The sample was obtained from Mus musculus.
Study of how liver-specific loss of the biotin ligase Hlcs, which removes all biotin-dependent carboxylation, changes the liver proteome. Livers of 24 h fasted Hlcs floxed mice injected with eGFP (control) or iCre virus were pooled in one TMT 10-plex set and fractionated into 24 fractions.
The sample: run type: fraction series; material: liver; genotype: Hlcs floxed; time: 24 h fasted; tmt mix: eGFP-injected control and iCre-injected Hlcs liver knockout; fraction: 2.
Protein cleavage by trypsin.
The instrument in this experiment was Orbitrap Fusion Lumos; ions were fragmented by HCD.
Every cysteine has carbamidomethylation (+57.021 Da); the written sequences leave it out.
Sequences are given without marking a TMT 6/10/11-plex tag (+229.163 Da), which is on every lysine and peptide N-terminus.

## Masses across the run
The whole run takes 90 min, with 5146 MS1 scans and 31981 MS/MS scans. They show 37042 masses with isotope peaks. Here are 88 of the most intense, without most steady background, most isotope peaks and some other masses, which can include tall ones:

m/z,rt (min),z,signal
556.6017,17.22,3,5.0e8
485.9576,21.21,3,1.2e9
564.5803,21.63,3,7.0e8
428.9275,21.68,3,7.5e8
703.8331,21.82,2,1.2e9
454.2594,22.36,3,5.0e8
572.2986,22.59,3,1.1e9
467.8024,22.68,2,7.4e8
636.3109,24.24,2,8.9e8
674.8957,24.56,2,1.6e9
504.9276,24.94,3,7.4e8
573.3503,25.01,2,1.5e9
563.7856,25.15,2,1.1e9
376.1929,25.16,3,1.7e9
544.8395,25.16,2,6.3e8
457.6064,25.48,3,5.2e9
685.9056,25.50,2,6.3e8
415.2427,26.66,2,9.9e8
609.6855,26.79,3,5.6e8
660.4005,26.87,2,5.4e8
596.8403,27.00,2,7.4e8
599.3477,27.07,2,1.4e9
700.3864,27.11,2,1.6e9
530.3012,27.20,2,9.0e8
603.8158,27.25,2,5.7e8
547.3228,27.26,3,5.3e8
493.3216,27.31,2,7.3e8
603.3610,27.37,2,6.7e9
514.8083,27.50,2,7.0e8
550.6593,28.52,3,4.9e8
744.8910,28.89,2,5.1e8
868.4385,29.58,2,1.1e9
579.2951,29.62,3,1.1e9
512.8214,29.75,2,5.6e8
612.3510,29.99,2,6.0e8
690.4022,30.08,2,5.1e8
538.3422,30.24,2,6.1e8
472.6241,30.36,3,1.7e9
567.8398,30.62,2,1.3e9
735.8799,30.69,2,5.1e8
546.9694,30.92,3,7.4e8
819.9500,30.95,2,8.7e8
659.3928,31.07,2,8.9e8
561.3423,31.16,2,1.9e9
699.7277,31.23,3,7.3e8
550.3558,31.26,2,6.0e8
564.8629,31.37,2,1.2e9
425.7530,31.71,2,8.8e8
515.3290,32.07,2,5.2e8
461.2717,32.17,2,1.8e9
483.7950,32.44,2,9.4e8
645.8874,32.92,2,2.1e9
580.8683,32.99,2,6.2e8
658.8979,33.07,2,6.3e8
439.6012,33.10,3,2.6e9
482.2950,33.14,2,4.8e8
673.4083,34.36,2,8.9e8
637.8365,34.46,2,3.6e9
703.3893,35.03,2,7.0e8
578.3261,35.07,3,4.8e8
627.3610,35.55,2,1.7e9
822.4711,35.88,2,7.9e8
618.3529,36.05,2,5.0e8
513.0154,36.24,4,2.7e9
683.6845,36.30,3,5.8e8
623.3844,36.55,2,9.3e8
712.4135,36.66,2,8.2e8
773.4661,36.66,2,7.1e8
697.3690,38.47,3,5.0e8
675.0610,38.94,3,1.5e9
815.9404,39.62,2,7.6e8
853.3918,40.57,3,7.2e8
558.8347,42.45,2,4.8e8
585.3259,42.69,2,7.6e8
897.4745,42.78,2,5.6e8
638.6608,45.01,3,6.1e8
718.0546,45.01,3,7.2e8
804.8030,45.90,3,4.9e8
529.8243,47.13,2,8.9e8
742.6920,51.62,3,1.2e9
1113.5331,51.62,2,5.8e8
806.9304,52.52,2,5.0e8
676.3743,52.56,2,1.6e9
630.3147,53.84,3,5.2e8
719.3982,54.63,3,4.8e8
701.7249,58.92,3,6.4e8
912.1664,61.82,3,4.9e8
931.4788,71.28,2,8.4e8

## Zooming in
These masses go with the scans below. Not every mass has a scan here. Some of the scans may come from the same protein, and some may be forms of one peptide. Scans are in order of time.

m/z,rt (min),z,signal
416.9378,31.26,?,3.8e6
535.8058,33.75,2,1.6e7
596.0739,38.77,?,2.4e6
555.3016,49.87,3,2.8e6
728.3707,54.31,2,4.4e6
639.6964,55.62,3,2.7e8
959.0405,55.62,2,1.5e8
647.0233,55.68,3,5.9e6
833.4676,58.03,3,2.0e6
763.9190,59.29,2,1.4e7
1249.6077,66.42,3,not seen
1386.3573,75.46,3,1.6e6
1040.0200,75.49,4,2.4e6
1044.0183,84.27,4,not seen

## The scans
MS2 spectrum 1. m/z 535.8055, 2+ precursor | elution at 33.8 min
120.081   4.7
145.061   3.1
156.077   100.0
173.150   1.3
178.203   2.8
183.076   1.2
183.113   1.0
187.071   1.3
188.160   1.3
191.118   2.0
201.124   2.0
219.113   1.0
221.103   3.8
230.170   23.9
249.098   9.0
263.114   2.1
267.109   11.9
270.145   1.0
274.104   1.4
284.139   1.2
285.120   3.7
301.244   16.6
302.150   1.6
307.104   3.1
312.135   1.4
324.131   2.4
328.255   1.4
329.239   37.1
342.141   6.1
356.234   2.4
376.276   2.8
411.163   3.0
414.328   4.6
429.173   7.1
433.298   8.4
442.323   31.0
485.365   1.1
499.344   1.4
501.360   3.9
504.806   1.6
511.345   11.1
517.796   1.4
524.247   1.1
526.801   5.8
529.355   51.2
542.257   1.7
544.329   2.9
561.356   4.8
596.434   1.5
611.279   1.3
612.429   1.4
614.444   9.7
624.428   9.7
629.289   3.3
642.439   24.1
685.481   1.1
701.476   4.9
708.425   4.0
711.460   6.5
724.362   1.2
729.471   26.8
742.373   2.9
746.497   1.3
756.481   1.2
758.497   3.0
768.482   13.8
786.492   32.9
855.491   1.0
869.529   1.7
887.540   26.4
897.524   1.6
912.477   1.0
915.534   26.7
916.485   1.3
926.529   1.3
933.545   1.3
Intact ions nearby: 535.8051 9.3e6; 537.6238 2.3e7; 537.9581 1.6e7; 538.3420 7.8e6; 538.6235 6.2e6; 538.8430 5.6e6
Proposed peptides:
1. VISLADSH 0.90
From: EARP and GARP complex-interacting protein 1 (Eipr1, Q8K0G5)
Peak labels:
ion	m/z
y1	156.077
y4	429.173
y5	542.257
y6	629.289
y7	742.373
b1	329.239
b2	442.323
b3	529.355
b4	642.439
b7	915.534
y4-H2O	411.163
y5-H2O	524.247
y6-H2O	611.279
y7-H2O	724.362
b3-H2O	511.345
b4-H2O	624.428
b7-H2O	897.524
a1	301.244
a2	414.328
a3	501.360
a4	614.444
a7	887.540
precursor-H2O++	526.801
IS-H2O internal	183.113
AD internal	187.071
IS internal	201.124
ADS internal	274.104
intact tag	230.170

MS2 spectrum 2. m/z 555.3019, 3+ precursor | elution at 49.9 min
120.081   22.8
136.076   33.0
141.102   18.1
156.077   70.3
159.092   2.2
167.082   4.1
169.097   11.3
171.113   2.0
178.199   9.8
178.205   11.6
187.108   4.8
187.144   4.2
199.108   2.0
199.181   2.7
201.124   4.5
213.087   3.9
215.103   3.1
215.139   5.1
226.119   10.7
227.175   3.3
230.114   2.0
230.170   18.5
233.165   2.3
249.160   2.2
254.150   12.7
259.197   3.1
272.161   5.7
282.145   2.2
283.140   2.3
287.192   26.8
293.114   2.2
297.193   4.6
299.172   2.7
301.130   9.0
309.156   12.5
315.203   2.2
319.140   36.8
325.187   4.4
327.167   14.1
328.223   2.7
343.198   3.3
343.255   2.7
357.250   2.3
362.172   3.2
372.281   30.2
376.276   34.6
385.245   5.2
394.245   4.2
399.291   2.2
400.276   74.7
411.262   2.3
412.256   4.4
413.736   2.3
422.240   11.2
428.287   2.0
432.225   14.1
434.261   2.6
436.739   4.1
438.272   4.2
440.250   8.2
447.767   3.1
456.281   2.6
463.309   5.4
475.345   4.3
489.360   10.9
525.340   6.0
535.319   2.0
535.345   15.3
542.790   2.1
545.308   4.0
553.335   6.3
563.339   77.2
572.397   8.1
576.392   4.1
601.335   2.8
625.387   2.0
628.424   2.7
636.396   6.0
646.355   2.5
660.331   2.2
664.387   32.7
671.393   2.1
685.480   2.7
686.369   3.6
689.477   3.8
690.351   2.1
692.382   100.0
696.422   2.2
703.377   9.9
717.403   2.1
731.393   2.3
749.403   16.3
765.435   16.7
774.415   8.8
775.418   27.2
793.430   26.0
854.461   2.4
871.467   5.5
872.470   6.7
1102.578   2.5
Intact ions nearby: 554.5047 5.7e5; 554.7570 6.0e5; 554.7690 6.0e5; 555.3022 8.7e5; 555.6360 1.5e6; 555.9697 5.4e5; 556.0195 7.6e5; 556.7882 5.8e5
Proposed peptides:
1. GIYETPAGTILYH 0.99
From: Argininosuccinate synthase (Ass1, P16460)
Peak labels:
ion	m/z
y1	156.077
y2	319.140
y3	432.225
y4	545.308
y5	646.355
y6	703.377
y7	774.415
y8	871.467
b1	287.192
b2	400.276
b3	563.339
b4	692.382
b5	793.430
y2-H2O	301.130
b5-H2O	775.418
b6-H2O	872.470
a1	259.197
a2	372.281
a3	535.345
a4	664.387
a5	765.435
PA-CO internal	141.102
PA internal	169.097
TP-CO internal	171.113
TI-CO internal	187.144
TP internal	199.108
IL-CO internal	199.181
TI internal	215.139
PAG internal	226.119
IL internal	227.175
AGT internal	230.114
GTI-H2O internal	254.150
GTI internal	272.161
YE internal	293.114
TPAG internal	327.167
TIL internal	328.223
AGTI internal	343.198
GTIL internal	385.245
PAGTI internal	440.250
PAGTIL internal	553.335
imm(Y)	136.076
intact tag	230.170

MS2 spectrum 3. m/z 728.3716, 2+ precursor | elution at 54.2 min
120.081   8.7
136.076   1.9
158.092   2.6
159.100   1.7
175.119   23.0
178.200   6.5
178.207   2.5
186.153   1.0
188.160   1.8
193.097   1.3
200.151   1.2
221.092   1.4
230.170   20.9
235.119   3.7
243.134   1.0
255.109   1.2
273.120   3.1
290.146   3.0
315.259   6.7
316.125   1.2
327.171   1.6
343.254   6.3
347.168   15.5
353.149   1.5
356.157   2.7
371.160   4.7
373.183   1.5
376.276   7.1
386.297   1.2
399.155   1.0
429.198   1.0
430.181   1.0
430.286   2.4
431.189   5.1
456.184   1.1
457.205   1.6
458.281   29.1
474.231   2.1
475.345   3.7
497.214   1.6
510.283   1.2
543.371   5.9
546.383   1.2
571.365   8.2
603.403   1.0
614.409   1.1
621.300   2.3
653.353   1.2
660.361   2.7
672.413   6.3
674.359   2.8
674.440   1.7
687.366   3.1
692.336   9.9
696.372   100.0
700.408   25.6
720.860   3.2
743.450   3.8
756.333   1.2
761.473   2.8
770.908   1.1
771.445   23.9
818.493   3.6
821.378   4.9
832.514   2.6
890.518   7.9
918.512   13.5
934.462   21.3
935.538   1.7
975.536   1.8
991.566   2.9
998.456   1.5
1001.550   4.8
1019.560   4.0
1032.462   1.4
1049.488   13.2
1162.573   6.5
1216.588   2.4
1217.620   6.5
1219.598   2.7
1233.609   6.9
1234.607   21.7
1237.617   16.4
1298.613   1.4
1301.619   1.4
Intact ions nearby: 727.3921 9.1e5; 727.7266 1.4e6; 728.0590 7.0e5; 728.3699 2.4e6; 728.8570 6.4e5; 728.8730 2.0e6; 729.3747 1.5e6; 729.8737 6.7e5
Proposed peptides:
1. LDIEAFTM[Oxidation]DR 0.99
From: Argininosuccinate synthase (Ass1, P16460)
Peak labels:
ion	m/z
y1	175.119
y2	290.146
y6	756.333
y8	998.456
b1	343.254
b2	458.281
b3	571.365
b4	700.408
b5	771.445
b6	918.512
b7	1019.560
y1-NH3	158.092
y2-NH3	273.120
y3-CH4SO	373.183
y4-CH4SO	474.231
y5-CH4SO	621.300
y6-CH4SO	692.336
y7-CH4SO	821.378
y8-CH4SO	934.462
y9-CH4SO	1049.488
b7-H2O	1001.550
b9-CH4SO	1217.620
a1	315.259
a2	430.286
a3	543.371
a4	672.413
a5	743.450
a6	890.518
a7	991.566
precursor-CH4SO++	696.372
DIEA internal	429.198
imm(F)	120.081
intact tag	230.170

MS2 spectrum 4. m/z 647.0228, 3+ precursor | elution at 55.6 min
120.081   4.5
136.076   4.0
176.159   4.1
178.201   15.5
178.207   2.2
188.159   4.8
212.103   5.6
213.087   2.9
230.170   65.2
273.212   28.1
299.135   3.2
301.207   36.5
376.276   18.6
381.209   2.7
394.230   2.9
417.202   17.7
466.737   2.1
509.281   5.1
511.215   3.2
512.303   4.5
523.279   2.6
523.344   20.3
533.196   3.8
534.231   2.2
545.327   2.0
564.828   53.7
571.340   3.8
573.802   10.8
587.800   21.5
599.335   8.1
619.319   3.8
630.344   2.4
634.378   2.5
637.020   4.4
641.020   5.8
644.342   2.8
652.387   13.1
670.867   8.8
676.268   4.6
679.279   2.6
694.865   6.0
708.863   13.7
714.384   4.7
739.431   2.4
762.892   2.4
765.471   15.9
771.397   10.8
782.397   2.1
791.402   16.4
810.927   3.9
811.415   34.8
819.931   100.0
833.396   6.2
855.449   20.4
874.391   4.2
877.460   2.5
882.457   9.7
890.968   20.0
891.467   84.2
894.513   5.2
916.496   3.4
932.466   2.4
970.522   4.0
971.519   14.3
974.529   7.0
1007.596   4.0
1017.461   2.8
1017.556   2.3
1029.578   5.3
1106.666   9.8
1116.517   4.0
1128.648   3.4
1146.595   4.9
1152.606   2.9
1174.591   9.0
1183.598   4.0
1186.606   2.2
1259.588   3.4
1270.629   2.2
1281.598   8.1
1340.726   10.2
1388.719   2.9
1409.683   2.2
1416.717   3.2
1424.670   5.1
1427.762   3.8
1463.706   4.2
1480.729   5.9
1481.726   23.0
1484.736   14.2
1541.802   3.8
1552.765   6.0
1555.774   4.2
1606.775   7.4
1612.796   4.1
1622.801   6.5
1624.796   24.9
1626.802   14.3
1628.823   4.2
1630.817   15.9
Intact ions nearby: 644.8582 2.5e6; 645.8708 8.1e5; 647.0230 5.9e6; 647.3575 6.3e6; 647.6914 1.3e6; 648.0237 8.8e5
Proposed peptides:
1. APNSPDVLEIEFK with a sodium ion in place of a proton (+21.982 Da) (unlocalised) 0.90
From: Argininosuccinate synthase (Ass1, P16460)
Peak labels:
ion	m/z
y1	376.276
y2	523.344
y3	652.387
y4	765.471
y5	894.513
y6	1007.596
y7	1106.666
y9	1340.726
y9++	670.867
y10	1427.762
y10++	714.384
y11	1541.802
y12++	819.931
b1	301.207
b3	512.303
b4	599.335
b6	833.396
b7	932.466
b9	1174.591
b11	1416.717
y3-H2O	634.378
y7-NH3++	545.327
y11-NH3++	762.892
y12-H2O++	810.927
y12-NH3++	811.415
a1	273.212
a4	571.340
a9	1146.595
a11	1388.719
precursor-H2O+++	641.020
PNS internal	299.135
PNSPD[Cation:Na] internal	533.196
imm(F)	120.081
intact tag	230.170

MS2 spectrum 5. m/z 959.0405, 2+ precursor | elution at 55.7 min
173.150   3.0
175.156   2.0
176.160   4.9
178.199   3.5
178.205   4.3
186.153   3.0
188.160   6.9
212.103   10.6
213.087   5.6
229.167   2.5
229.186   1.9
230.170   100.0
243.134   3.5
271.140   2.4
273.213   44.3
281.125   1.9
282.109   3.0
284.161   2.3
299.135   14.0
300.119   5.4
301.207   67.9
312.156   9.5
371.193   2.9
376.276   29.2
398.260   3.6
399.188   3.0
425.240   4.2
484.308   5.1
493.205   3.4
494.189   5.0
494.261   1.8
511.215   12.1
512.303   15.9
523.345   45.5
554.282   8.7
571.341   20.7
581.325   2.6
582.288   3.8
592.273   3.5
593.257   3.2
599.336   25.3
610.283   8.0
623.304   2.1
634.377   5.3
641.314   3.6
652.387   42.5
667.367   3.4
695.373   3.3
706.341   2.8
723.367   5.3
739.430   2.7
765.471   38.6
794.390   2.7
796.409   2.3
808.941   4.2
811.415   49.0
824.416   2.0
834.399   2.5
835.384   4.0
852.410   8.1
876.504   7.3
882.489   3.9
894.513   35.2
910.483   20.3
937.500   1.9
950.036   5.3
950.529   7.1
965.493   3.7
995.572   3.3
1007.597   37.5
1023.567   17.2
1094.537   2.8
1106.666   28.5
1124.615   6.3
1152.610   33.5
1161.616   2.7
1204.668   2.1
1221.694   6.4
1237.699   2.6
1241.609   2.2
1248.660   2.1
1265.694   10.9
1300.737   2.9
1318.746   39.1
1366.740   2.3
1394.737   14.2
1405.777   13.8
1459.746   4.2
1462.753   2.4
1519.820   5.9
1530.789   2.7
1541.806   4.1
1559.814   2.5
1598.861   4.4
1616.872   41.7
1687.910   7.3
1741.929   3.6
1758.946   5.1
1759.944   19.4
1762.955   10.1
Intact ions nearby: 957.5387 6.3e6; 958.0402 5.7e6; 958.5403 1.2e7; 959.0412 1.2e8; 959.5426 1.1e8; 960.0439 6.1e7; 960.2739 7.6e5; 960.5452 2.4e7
Against scan 4, this peptide measures about 21.98 Da lighter. Shared peaks include scan 4's b4, y1, y2, y3, y4, y5, y6 and y7. Shifted by that mass: scan 4's b6 to 811.415, b7 to 910.483, b9 to 1152.610, b11 to 1394.737, y9 to 1318.746.
Proposed peptides:
1. APNSPDVLEIEFK 0.99
From: Argininosuccinate synthase (Ass1, P16460)
Peak labels:
ion	m/z
y1	376.276
y2	523.345
y3	652.387
y4	765.471
y5	894.513
y6	1007.597
y7	1106.666
y8	1221.694
y9	1318.746
y10	1405.777
y11	1519.820
y12	1616.872
y12++	808.941
b1	301.207
b2	398.260
b3	512.303
b4	599.336
b6	811.415
b7	910.483
b8	1023.567
b9	1152.610
b10	1265.694
b11	1394.737
b12	1541.806
y3-H2O	634.377
y5-H2O	876.504
y8-NH3	1204.668
y9-H2O	1300.737
y12-H2O	1598.861
b4-H2O	581.325
b6-NH3	794.390
b10-NH3	1248.660
a1	273.213
a3	484.308
a4	571.341
a7	882.489
a8	995.572
a9	1124.615
a10	1237.699
a11	1366.740
precursor-H2O++	950.036
precursor-NH3++	950.529
PN internal	212.103
PD internal	213.087
LE internal	243.134
PNS-H2O internal	281.125
SPD-H2O internal	282.109
PNS internal	299.135
SPD internal	300.119
PDV internal	312.156
SPDV internal	399.188
PDVL internal	425.240
PNSPD internal	511.215
PDVLE internal	554.282
PNSPDV internal	610.283
PDVLEI internal	667.367
intact tag	230.170

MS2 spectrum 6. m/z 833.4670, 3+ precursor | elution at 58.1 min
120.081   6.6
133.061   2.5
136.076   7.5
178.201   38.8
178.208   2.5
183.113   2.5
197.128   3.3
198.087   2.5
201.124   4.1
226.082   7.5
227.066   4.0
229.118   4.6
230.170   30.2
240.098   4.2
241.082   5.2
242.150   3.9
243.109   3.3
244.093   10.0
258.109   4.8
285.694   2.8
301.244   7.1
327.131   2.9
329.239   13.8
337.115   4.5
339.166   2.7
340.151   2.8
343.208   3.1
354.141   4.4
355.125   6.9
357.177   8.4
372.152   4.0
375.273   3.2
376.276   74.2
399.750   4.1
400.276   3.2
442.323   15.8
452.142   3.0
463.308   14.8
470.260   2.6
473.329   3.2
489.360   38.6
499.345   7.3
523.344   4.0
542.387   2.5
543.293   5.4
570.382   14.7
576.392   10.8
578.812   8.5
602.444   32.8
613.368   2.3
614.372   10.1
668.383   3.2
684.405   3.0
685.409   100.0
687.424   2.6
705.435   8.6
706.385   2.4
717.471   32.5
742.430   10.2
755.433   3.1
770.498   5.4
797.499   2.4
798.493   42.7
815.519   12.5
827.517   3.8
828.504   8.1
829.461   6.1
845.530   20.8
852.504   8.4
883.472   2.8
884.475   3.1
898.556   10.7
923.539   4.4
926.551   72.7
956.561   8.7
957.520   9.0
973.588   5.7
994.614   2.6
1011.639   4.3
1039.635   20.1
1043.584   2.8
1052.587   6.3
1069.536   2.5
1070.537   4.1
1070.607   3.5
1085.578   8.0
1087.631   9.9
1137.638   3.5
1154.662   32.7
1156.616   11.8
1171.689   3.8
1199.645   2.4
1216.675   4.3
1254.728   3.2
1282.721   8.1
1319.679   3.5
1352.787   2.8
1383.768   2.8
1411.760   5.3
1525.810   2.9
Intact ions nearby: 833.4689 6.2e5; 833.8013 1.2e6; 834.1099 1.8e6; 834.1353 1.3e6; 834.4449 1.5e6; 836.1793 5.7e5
Proposed peptides:
1. VLQDLQLDQENQQDLLK 0.99
From: Leucine zipper transcription factor-like protein 1 (Lztfl1, Q9JHQ5)
Peak labels:
ion	m/z
y1	376.276
y2	489.360
y3	602.444
y4	717.471
y5	845.530
y6	973.588
y7	1087.631
y8	1216.675
y16++	1085.578
b1	329.239
b2	442.323
b3	570.382
b4	685.409
b5	798.493
b6	926.551
b7	1039.635
b8	1154.662
b9	1282.721
b10	1411.760
b11	1525.810
y5-H2O	827.517
y5-NH3	828.504
y6-NH3	956.561
y7-NH3	1070.607
y8-NH3	1199.645
b4-NH3	668.383
b8-NH3	1137.638
a1	301.244
a3	542.387
a5	770.498
a6	898.556
a7	1011.639
a9	1254.728
a10	1383.768
DL-CO internal	201.124
DL internal	229.118
QE-H2O internal	240.098
LQ internal	242.150
NQ internal	243.109
QD internal	244.093
QE internal	258.109
QEN-H2O internal	354.141
LQD internal	357.177
QEN internal	372.152
LQDL internal	470.260
intact tag	230.170
Further peaks fit a co-eluting peptide: GIVDQSQQAYQEAFEISK, 3+, precursor 833.77. Ions: b2 400.276, y2 463.308, b3 499.345, y3 576.392, b4 614.372, y4 705.435, b5 742.430, b6 829.461, y5 852.504, y6 923.539, b7 957.520, y7 1052.587, b9 1156.616, b10 1319.679

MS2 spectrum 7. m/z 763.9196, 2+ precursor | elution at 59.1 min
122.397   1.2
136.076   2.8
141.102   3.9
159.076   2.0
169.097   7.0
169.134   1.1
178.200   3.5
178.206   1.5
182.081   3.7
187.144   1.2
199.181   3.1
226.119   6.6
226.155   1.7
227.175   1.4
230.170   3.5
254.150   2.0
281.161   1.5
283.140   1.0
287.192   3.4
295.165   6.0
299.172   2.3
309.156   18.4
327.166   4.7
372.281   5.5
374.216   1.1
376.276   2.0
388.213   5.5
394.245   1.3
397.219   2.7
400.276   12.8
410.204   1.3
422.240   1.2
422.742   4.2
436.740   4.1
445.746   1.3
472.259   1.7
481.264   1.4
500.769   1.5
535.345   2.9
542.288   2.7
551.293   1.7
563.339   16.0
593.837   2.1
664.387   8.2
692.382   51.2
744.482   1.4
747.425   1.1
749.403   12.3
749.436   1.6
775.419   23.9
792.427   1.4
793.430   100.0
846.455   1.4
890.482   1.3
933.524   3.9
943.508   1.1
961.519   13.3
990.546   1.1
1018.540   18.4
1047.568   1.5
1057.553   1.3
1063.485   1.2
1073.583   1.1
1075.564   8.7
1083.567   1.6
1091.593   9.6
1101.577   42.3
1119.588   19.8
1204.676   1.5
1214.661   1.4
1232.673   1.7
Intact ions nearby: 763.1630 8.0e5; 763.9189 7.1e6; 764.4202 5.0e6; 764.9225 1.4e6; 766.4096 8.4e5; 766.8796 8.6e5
Against scan 2, the neutral mass is about 137.06 Da lighter. Shared peaks include that scan's b1, b2, b3, b4 and b5. Moved by the same mass: scan 2's y2 to 182.081 (y1 here), y3 to 295.165 (y2 here).
Proposed peptides:
1. GIYETPAGTILY 0.99
From: Argininosuccinate synthase (Ass1, P16460)
Peak labels:
ion	m/z
y1	182.081
y2	295.165
b1	287.192
b2	400.276
b3	563.339
b4	692.382
b5	793.430
b6	890.482
b7	961.519
b8	1018.540
b9	1119.588
b10	1232.673
b5-H2O	775.419
b7-H2O	943.508
b9-H2O	1101.577
b10-H2O	1214.661
a2	372.281
a3	535.345
a4	664.387
a7	933.524
a8	990.546
a9	1091.593
a10	1204.676
PA-CO internal	141.102
GT internal	159.076
PA internal	169.097
IL-CO internal	199.181
PAG internal	226.119
IL internal	227.175
TPAG internal	327.166
imm(Y)	136.076
intact tag	230.170

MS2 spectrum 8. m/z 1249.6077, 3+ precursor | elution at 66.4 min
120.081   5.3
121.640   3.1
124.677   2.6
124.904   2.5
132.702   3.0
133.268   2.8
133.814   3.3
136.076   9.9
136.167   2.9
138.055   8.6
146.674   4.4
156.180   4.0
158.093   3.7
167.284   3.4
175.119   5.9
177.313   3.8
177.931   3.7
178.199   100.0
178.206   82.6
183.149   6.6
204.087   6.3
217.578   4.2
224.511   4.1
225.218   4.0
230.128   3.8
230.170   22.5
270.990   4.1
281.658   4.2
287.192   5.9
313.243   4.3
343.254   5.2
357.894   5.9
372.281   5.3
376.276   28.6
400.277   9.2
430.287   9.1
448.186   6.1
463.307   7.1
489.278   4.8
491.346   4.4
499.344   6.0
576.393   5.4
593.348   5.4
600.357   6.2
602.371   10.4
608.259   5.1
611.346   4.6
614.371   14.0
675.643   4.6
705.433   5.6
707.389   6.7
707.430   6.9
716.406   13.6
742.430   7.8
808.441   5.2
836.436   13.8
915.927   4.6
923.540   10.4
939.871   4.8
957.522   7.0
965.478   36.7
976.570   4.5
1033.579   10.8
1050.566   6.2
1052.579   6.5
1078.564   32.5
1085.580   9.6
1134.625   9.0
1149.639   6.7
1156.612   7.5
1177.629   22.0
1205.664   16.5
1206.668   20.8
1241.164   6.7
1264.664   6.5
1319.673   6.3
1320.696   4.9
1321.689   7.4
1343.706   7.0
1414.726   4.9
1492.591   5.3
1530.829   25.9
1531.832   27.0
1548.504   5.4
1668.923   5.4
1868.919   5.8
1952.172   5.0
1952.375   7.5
Proposed peptides:
1. SLYNEELVSM[Oxidation]NVQGDYEPIDATGFININSLR 0.90
From: Argininosuccinate synthase (Ass1, P16460)
Peak labels:
ion	m/z
y1	175.119
y4	489.278
y6	716.406
y9	1033.579
y10	1134.625
y11	1205.664
y12	1320.696
y14	1530.829
b2	430.287
b3	593.348
b4	707.389
b5	836.436
b6	965.478
b7	1078.564
b8	1177.629
b9	1264.664
y1-NH3	158.093
a5	808.441
a7	1050.566
a8	1149.639
VSM[Oxidation]N internal	448.186
imm(F)	120.081
imm(Y)	136.076
intact tag	230.170
y11 iso1	1206.668
y12 iso1	1321.689
y14 iso1	1531.832

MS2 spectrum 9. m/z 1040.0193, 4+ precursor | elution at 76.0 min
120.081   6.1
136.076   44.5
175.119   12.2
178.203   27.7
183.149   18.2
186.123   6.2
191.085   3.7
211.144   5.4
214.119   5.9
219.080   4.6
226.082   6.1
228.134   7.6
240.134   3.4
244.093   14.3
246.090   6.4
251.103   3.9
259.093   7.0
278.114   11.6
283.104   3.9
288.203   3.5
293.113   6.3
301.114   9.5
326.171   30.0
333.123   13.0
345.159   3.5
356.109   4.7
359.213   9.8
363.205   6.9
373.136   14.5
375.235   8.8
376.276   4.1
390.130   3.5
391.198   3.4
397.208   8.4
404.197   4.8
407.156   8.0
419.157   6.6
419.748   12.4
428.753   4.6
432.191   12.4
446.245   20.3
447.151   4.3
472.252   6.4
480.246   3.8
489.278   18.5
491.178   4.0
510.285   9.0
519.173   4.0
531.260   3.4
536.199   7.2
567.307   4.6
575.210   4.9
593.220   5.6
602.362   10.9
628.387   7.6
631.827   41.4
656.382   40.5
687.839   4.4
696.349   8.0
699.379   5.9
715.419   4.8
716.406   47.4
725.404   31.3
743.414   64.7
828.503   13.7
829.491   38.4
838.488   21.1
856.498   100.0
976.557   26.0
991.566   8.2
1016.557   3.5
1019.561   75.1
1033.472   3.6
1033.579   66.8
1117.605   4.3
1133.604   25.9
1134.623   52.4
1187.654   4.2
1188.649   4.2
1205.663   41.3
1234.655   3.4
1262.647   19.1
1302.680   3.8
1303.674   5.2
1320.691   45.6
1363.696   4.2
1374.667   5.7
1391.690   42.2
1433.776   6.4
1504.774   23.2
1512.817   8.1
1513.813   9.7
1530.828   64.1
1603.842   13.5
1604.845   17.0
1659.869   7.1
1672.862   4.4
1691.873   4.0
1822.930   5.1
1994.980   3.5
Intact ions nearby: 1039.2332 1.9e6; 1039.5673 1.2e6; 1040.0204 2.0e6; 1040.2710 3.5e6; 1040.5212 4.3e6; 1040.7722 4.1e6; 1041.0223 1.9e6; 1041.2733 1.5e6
Compared with scan 8, the neutral mass is about 410.25 Da heavier. Shared peaks include that scan's y1, y4, y6, y9, y10, y11, y12 and y14.
Proposed peptides:
1. ESPLSLYNEELVSMNVQGDYEPIDATGFININSLR 0.99
From: Argininosuccinate synthase (Ass1, P16460)
Peak labels:
ion	m/z
y1	175.119
y2	288.203
y3	375.235
y4	489.278
y5	602.362
y6	716.406
y7	829.491
y8	976.557
y9	1033.579
y10	1134.623
y11	1205.663
y12	1320.691
y13	1433.776
y14	1530.828
y15	1659.869
y16	1822.930
y18	1994.980
b1	359.213
b2	446.245
b4	656.382
b5	743.414
b6	856.498
b7	1019.561
b8	1133.604
b9	1262.647
b10	1391.690
b11	1504.774
b12	1603.842
y4-NH3	472.252
y6-NH3	699.379
y9-NH3	1016.557
y10-NH3	1117.605
y11-H2O	1187.654
y12-H2O	1302.680
y12-NH3	1303.674
y14-H2O	1512.817
y14-NH3	1513.813
b5-H2O	725.404
b6-H2O	838.488
b10-NH3	1374.667
b13-H2O	1672.862
a4	628.387
a5	715.419
a6	828.503
a7	991.566
a9	1234.655
a10	1363.696
PL-CO internal	183.149
NV-CO internal	186.123
SM-CO internal	191.085
PL internal	211.144
NV internal	214.119
SM internal	219.080
NE-H2O internal	226.082
VQ internal	228.134
NE internal	244.093
MN internal	246.090
EE internal	259.093
YN internal	278.114
YE internal	293.113
QGD internal	301.114
PID internal	326.171
SMN internal	333.123
MNV internal	345.159
NEE internal	373.136
LYN internal	391.198
PIDA internal	397.208
YNE internal	407.156
VSMN internal	432.191
YNEE internal	536.199
imm(F)	120.081
imm(Y)	136.076
y11-H2O iso1	1188.649
b12 iso1	1604.845

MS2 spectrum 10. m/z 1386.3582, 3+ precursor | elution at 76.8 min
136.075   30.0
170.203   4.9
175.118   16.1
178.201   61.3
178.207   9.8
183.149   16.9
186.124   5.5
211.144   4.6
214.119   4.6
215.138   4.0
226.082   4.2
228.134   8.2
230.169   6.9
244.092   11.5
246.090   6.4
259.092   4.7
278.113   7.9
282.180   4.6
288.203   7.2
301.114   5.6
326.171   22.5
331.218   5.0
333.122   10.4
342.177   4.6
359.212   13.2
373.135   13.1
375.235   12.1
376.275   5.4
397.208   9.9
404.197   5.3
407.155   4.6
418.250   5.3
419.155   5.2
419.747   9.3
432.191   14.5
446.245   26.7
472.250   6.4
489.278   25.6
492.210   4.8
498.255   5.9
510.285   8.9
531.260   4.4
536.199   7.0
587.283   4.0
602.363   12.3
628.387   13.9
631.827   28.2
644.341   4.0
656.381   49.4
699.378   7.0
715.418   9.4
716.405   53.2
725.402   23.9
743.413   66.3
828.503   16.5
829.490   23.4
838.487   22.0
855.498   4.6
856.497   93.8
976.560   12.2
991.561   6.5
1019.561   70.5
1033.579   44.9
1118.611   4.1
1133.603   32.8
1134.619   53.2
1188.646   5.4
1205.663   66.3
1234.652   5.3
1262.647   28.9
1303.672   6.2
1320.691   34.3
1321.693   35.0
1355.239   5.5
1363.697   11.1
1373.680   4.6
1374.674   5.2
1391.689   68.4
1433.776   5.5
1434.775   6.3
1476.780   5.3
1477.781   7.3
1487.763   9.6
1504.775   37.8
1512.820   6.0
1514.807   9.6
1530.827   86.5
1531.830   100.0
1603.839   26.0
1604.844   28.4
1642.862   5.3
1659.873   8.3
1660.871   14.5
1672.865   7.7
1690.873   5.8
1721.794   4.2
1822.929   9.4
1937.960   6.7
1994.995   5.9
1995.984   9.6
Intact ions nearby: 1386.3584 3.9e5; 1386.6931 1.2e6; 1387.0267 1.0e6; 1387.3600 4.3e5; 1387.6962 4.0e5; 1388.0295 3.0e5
The same neutral mass as scan 9, at another charge. Recurring here: scan 9's y10, y11, y12, y13, y14, y15, y16 and y18.
Proposed peptides:
1. ESPLSLYNEELVSMNVQGDYEPIDATGFININSLR 0.99
From: Argininosuccinate synthase (Ass1, P16460)
Peak labels:
ion	m/z
y1	175.118
y2	288.203
y3	375.235
y4	489.278
y5	602.363
y6	716.405
y7	829.490
y8	976.560
y9	1033.579
y10	1134.619
y11	1205.663
y12	1320.691
y13	1433.776
y14	1530.827
y15	1659.873
y16	1822.929
y17	1937.960
y18	1994.995
b1	359.212
b2	446.245
b4	656.381
b5	743.413
b6	856.497
b7	1019.561
b8	1133.603
b9	1262.647
b10	1391.689
b11	1504.775
b12	1603.839
b13	1690.873
y4-NH3	472.250
y6-NH3	699.378
y11-NH3	1188.646
y12-NH3	1303.672
y14-H2O	1512.820
b5-H2O	725.402
b6-H2O	838.487
b10-H2O	1373.680
b10-NH3	1374.674
b13-H2O	1672.865
a1	331.218
a2	418.250
a4	628.387
a5	715.418
a6	828.503
a7	991.561
a9	1234.652
a10	1363.697
a11	1476.780
PL-CO internal	183.149
NV-CO internal	186.124
PL internal	211.144
NV internal	214.119
NE-H2O internal	226.082
VQ internal	228.134
NE internal	244.092
MN internal	246.090
EE internal	259.092
YN internal	278.113
QGD internal	301.114
PID internal	326.171
SMN internal	333.122
NVQ internal	342.177
NEE internal	373.135
PIDA internal	397.208
YNE internal	407.155
VSMN internal	432.191
PIDAT internal	498.255
YNEE internal	536.199
imm(Y)	136.075
intact tag	230.169
y12 iso1	1321.693
y13 iso1	1434.775
a11 iso1	1477.781
y14 iso1	1531.830
b12 iso1	1604.844
y15 iso1	1660.871
y18 iso1	1995.984

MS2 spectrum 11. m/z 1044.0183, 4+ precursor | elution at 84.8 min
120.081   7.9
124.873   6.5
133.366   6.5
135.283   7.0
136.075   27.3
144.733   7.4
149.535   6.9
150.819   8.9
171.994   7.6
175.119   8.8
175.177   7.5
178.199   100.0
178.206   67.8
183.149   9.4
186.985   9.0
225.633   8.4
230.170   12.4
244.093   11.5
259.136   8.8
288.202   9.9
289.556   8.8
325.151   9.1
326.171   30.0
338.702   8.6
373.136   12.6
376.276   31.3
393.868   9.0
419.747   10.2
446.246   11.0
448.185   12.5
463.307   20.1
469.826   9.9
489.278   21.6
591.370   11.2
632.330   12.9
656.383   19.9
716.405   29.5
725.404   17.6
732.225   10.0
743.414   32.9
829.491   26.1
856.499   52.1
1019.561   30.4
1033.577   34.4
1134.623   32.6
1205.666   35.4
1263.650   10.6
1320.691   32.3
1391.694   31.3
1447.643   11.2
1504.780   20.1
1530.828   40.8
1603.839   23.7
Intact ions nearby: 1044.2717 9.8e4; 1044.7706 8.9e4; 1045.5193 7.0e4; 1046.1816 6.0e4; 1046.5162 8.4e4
Compared with scan 10, the neutral mass is about 15.99 Da heavier. Recurring here: that scan's y4, y6, y7, y9, y10, y11, y12 and y14.
Proposed peptides:
1. ESPLSLYNEELVSM[Oxidation]NVQGDYEPIDATGFININSLR 0.99
From: Argininosuccinate synthase (Ass1, P16460)
Peak labels:
ion	m/z
y1	175.119
y2	288.202
y4	489.278
y6	716.405
y7	829.491
y9	1033.577
y10	1134.623
y11	1205.666
y12	1320.691
y14	1530.828
b2	446.246
b4	656.383
b5	743.414
b6	856.499
b7	1019.561
b10	1391.694
b11	1504.780
b12	1603.839
b5-H2O	725.404
NE internal	244.093
PID internal	326.171
NEE internal	373.136
VSM[Oxidation]N internal	448.185
imm(F)	120.081
imm(Y)	136.075
intact tag	230.170

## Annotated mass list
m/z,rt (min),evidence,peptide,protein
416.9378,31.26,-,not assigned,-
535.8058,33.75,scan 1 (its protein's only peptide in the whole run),VISLADSH,Eipr1 (rests on one peptide)
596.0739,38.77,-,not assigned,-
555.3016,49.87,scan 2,GIYETPAGTILYH,Ass1
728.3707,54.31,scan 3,LDIEAFTM[Oxidation]DR,Ass1
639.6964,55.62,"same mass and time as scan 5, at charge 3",APNSPDVLEIEFK,Ass1
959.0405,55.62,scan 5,APNSPDVLEIEFK,Ass1
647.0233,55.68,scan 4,"APNSPDVLEIEFK plus a sodium ion in place of a proton (+21.982 Da), site not determined",Ass1
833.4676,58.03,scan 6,VLQDLQLDQENQQDLLK,Lztfl1
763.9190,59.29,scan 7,GIYETPAGTILY,Ass1
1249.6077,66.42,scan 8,SLYNEELVSM[Oxidation]NVQGDYEPIDATGFININSLR,Ass1
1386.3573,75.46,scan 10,ESPLSLYNEELVSMNVQGDYEPIDATGFININSLR,Ass1
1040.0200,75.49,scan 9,ESPLSLYNEELVSMNVQGDYEPIDATGFININSLR,Ass1
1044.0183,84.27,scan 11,ESPLSLYNEELVSM[Oxidation]NVQGDYEPIDATGFININSLR,Ass1

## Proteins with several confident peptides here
- Scans 2, 3, 4, 5, 7, 8, 9, 10 and 11: 6 peptides of Argininosuccinate synthase (Ass1, P16460). These scans cover residues 216-228, 280-292, 295-304 and 364-398 of its 412 residues.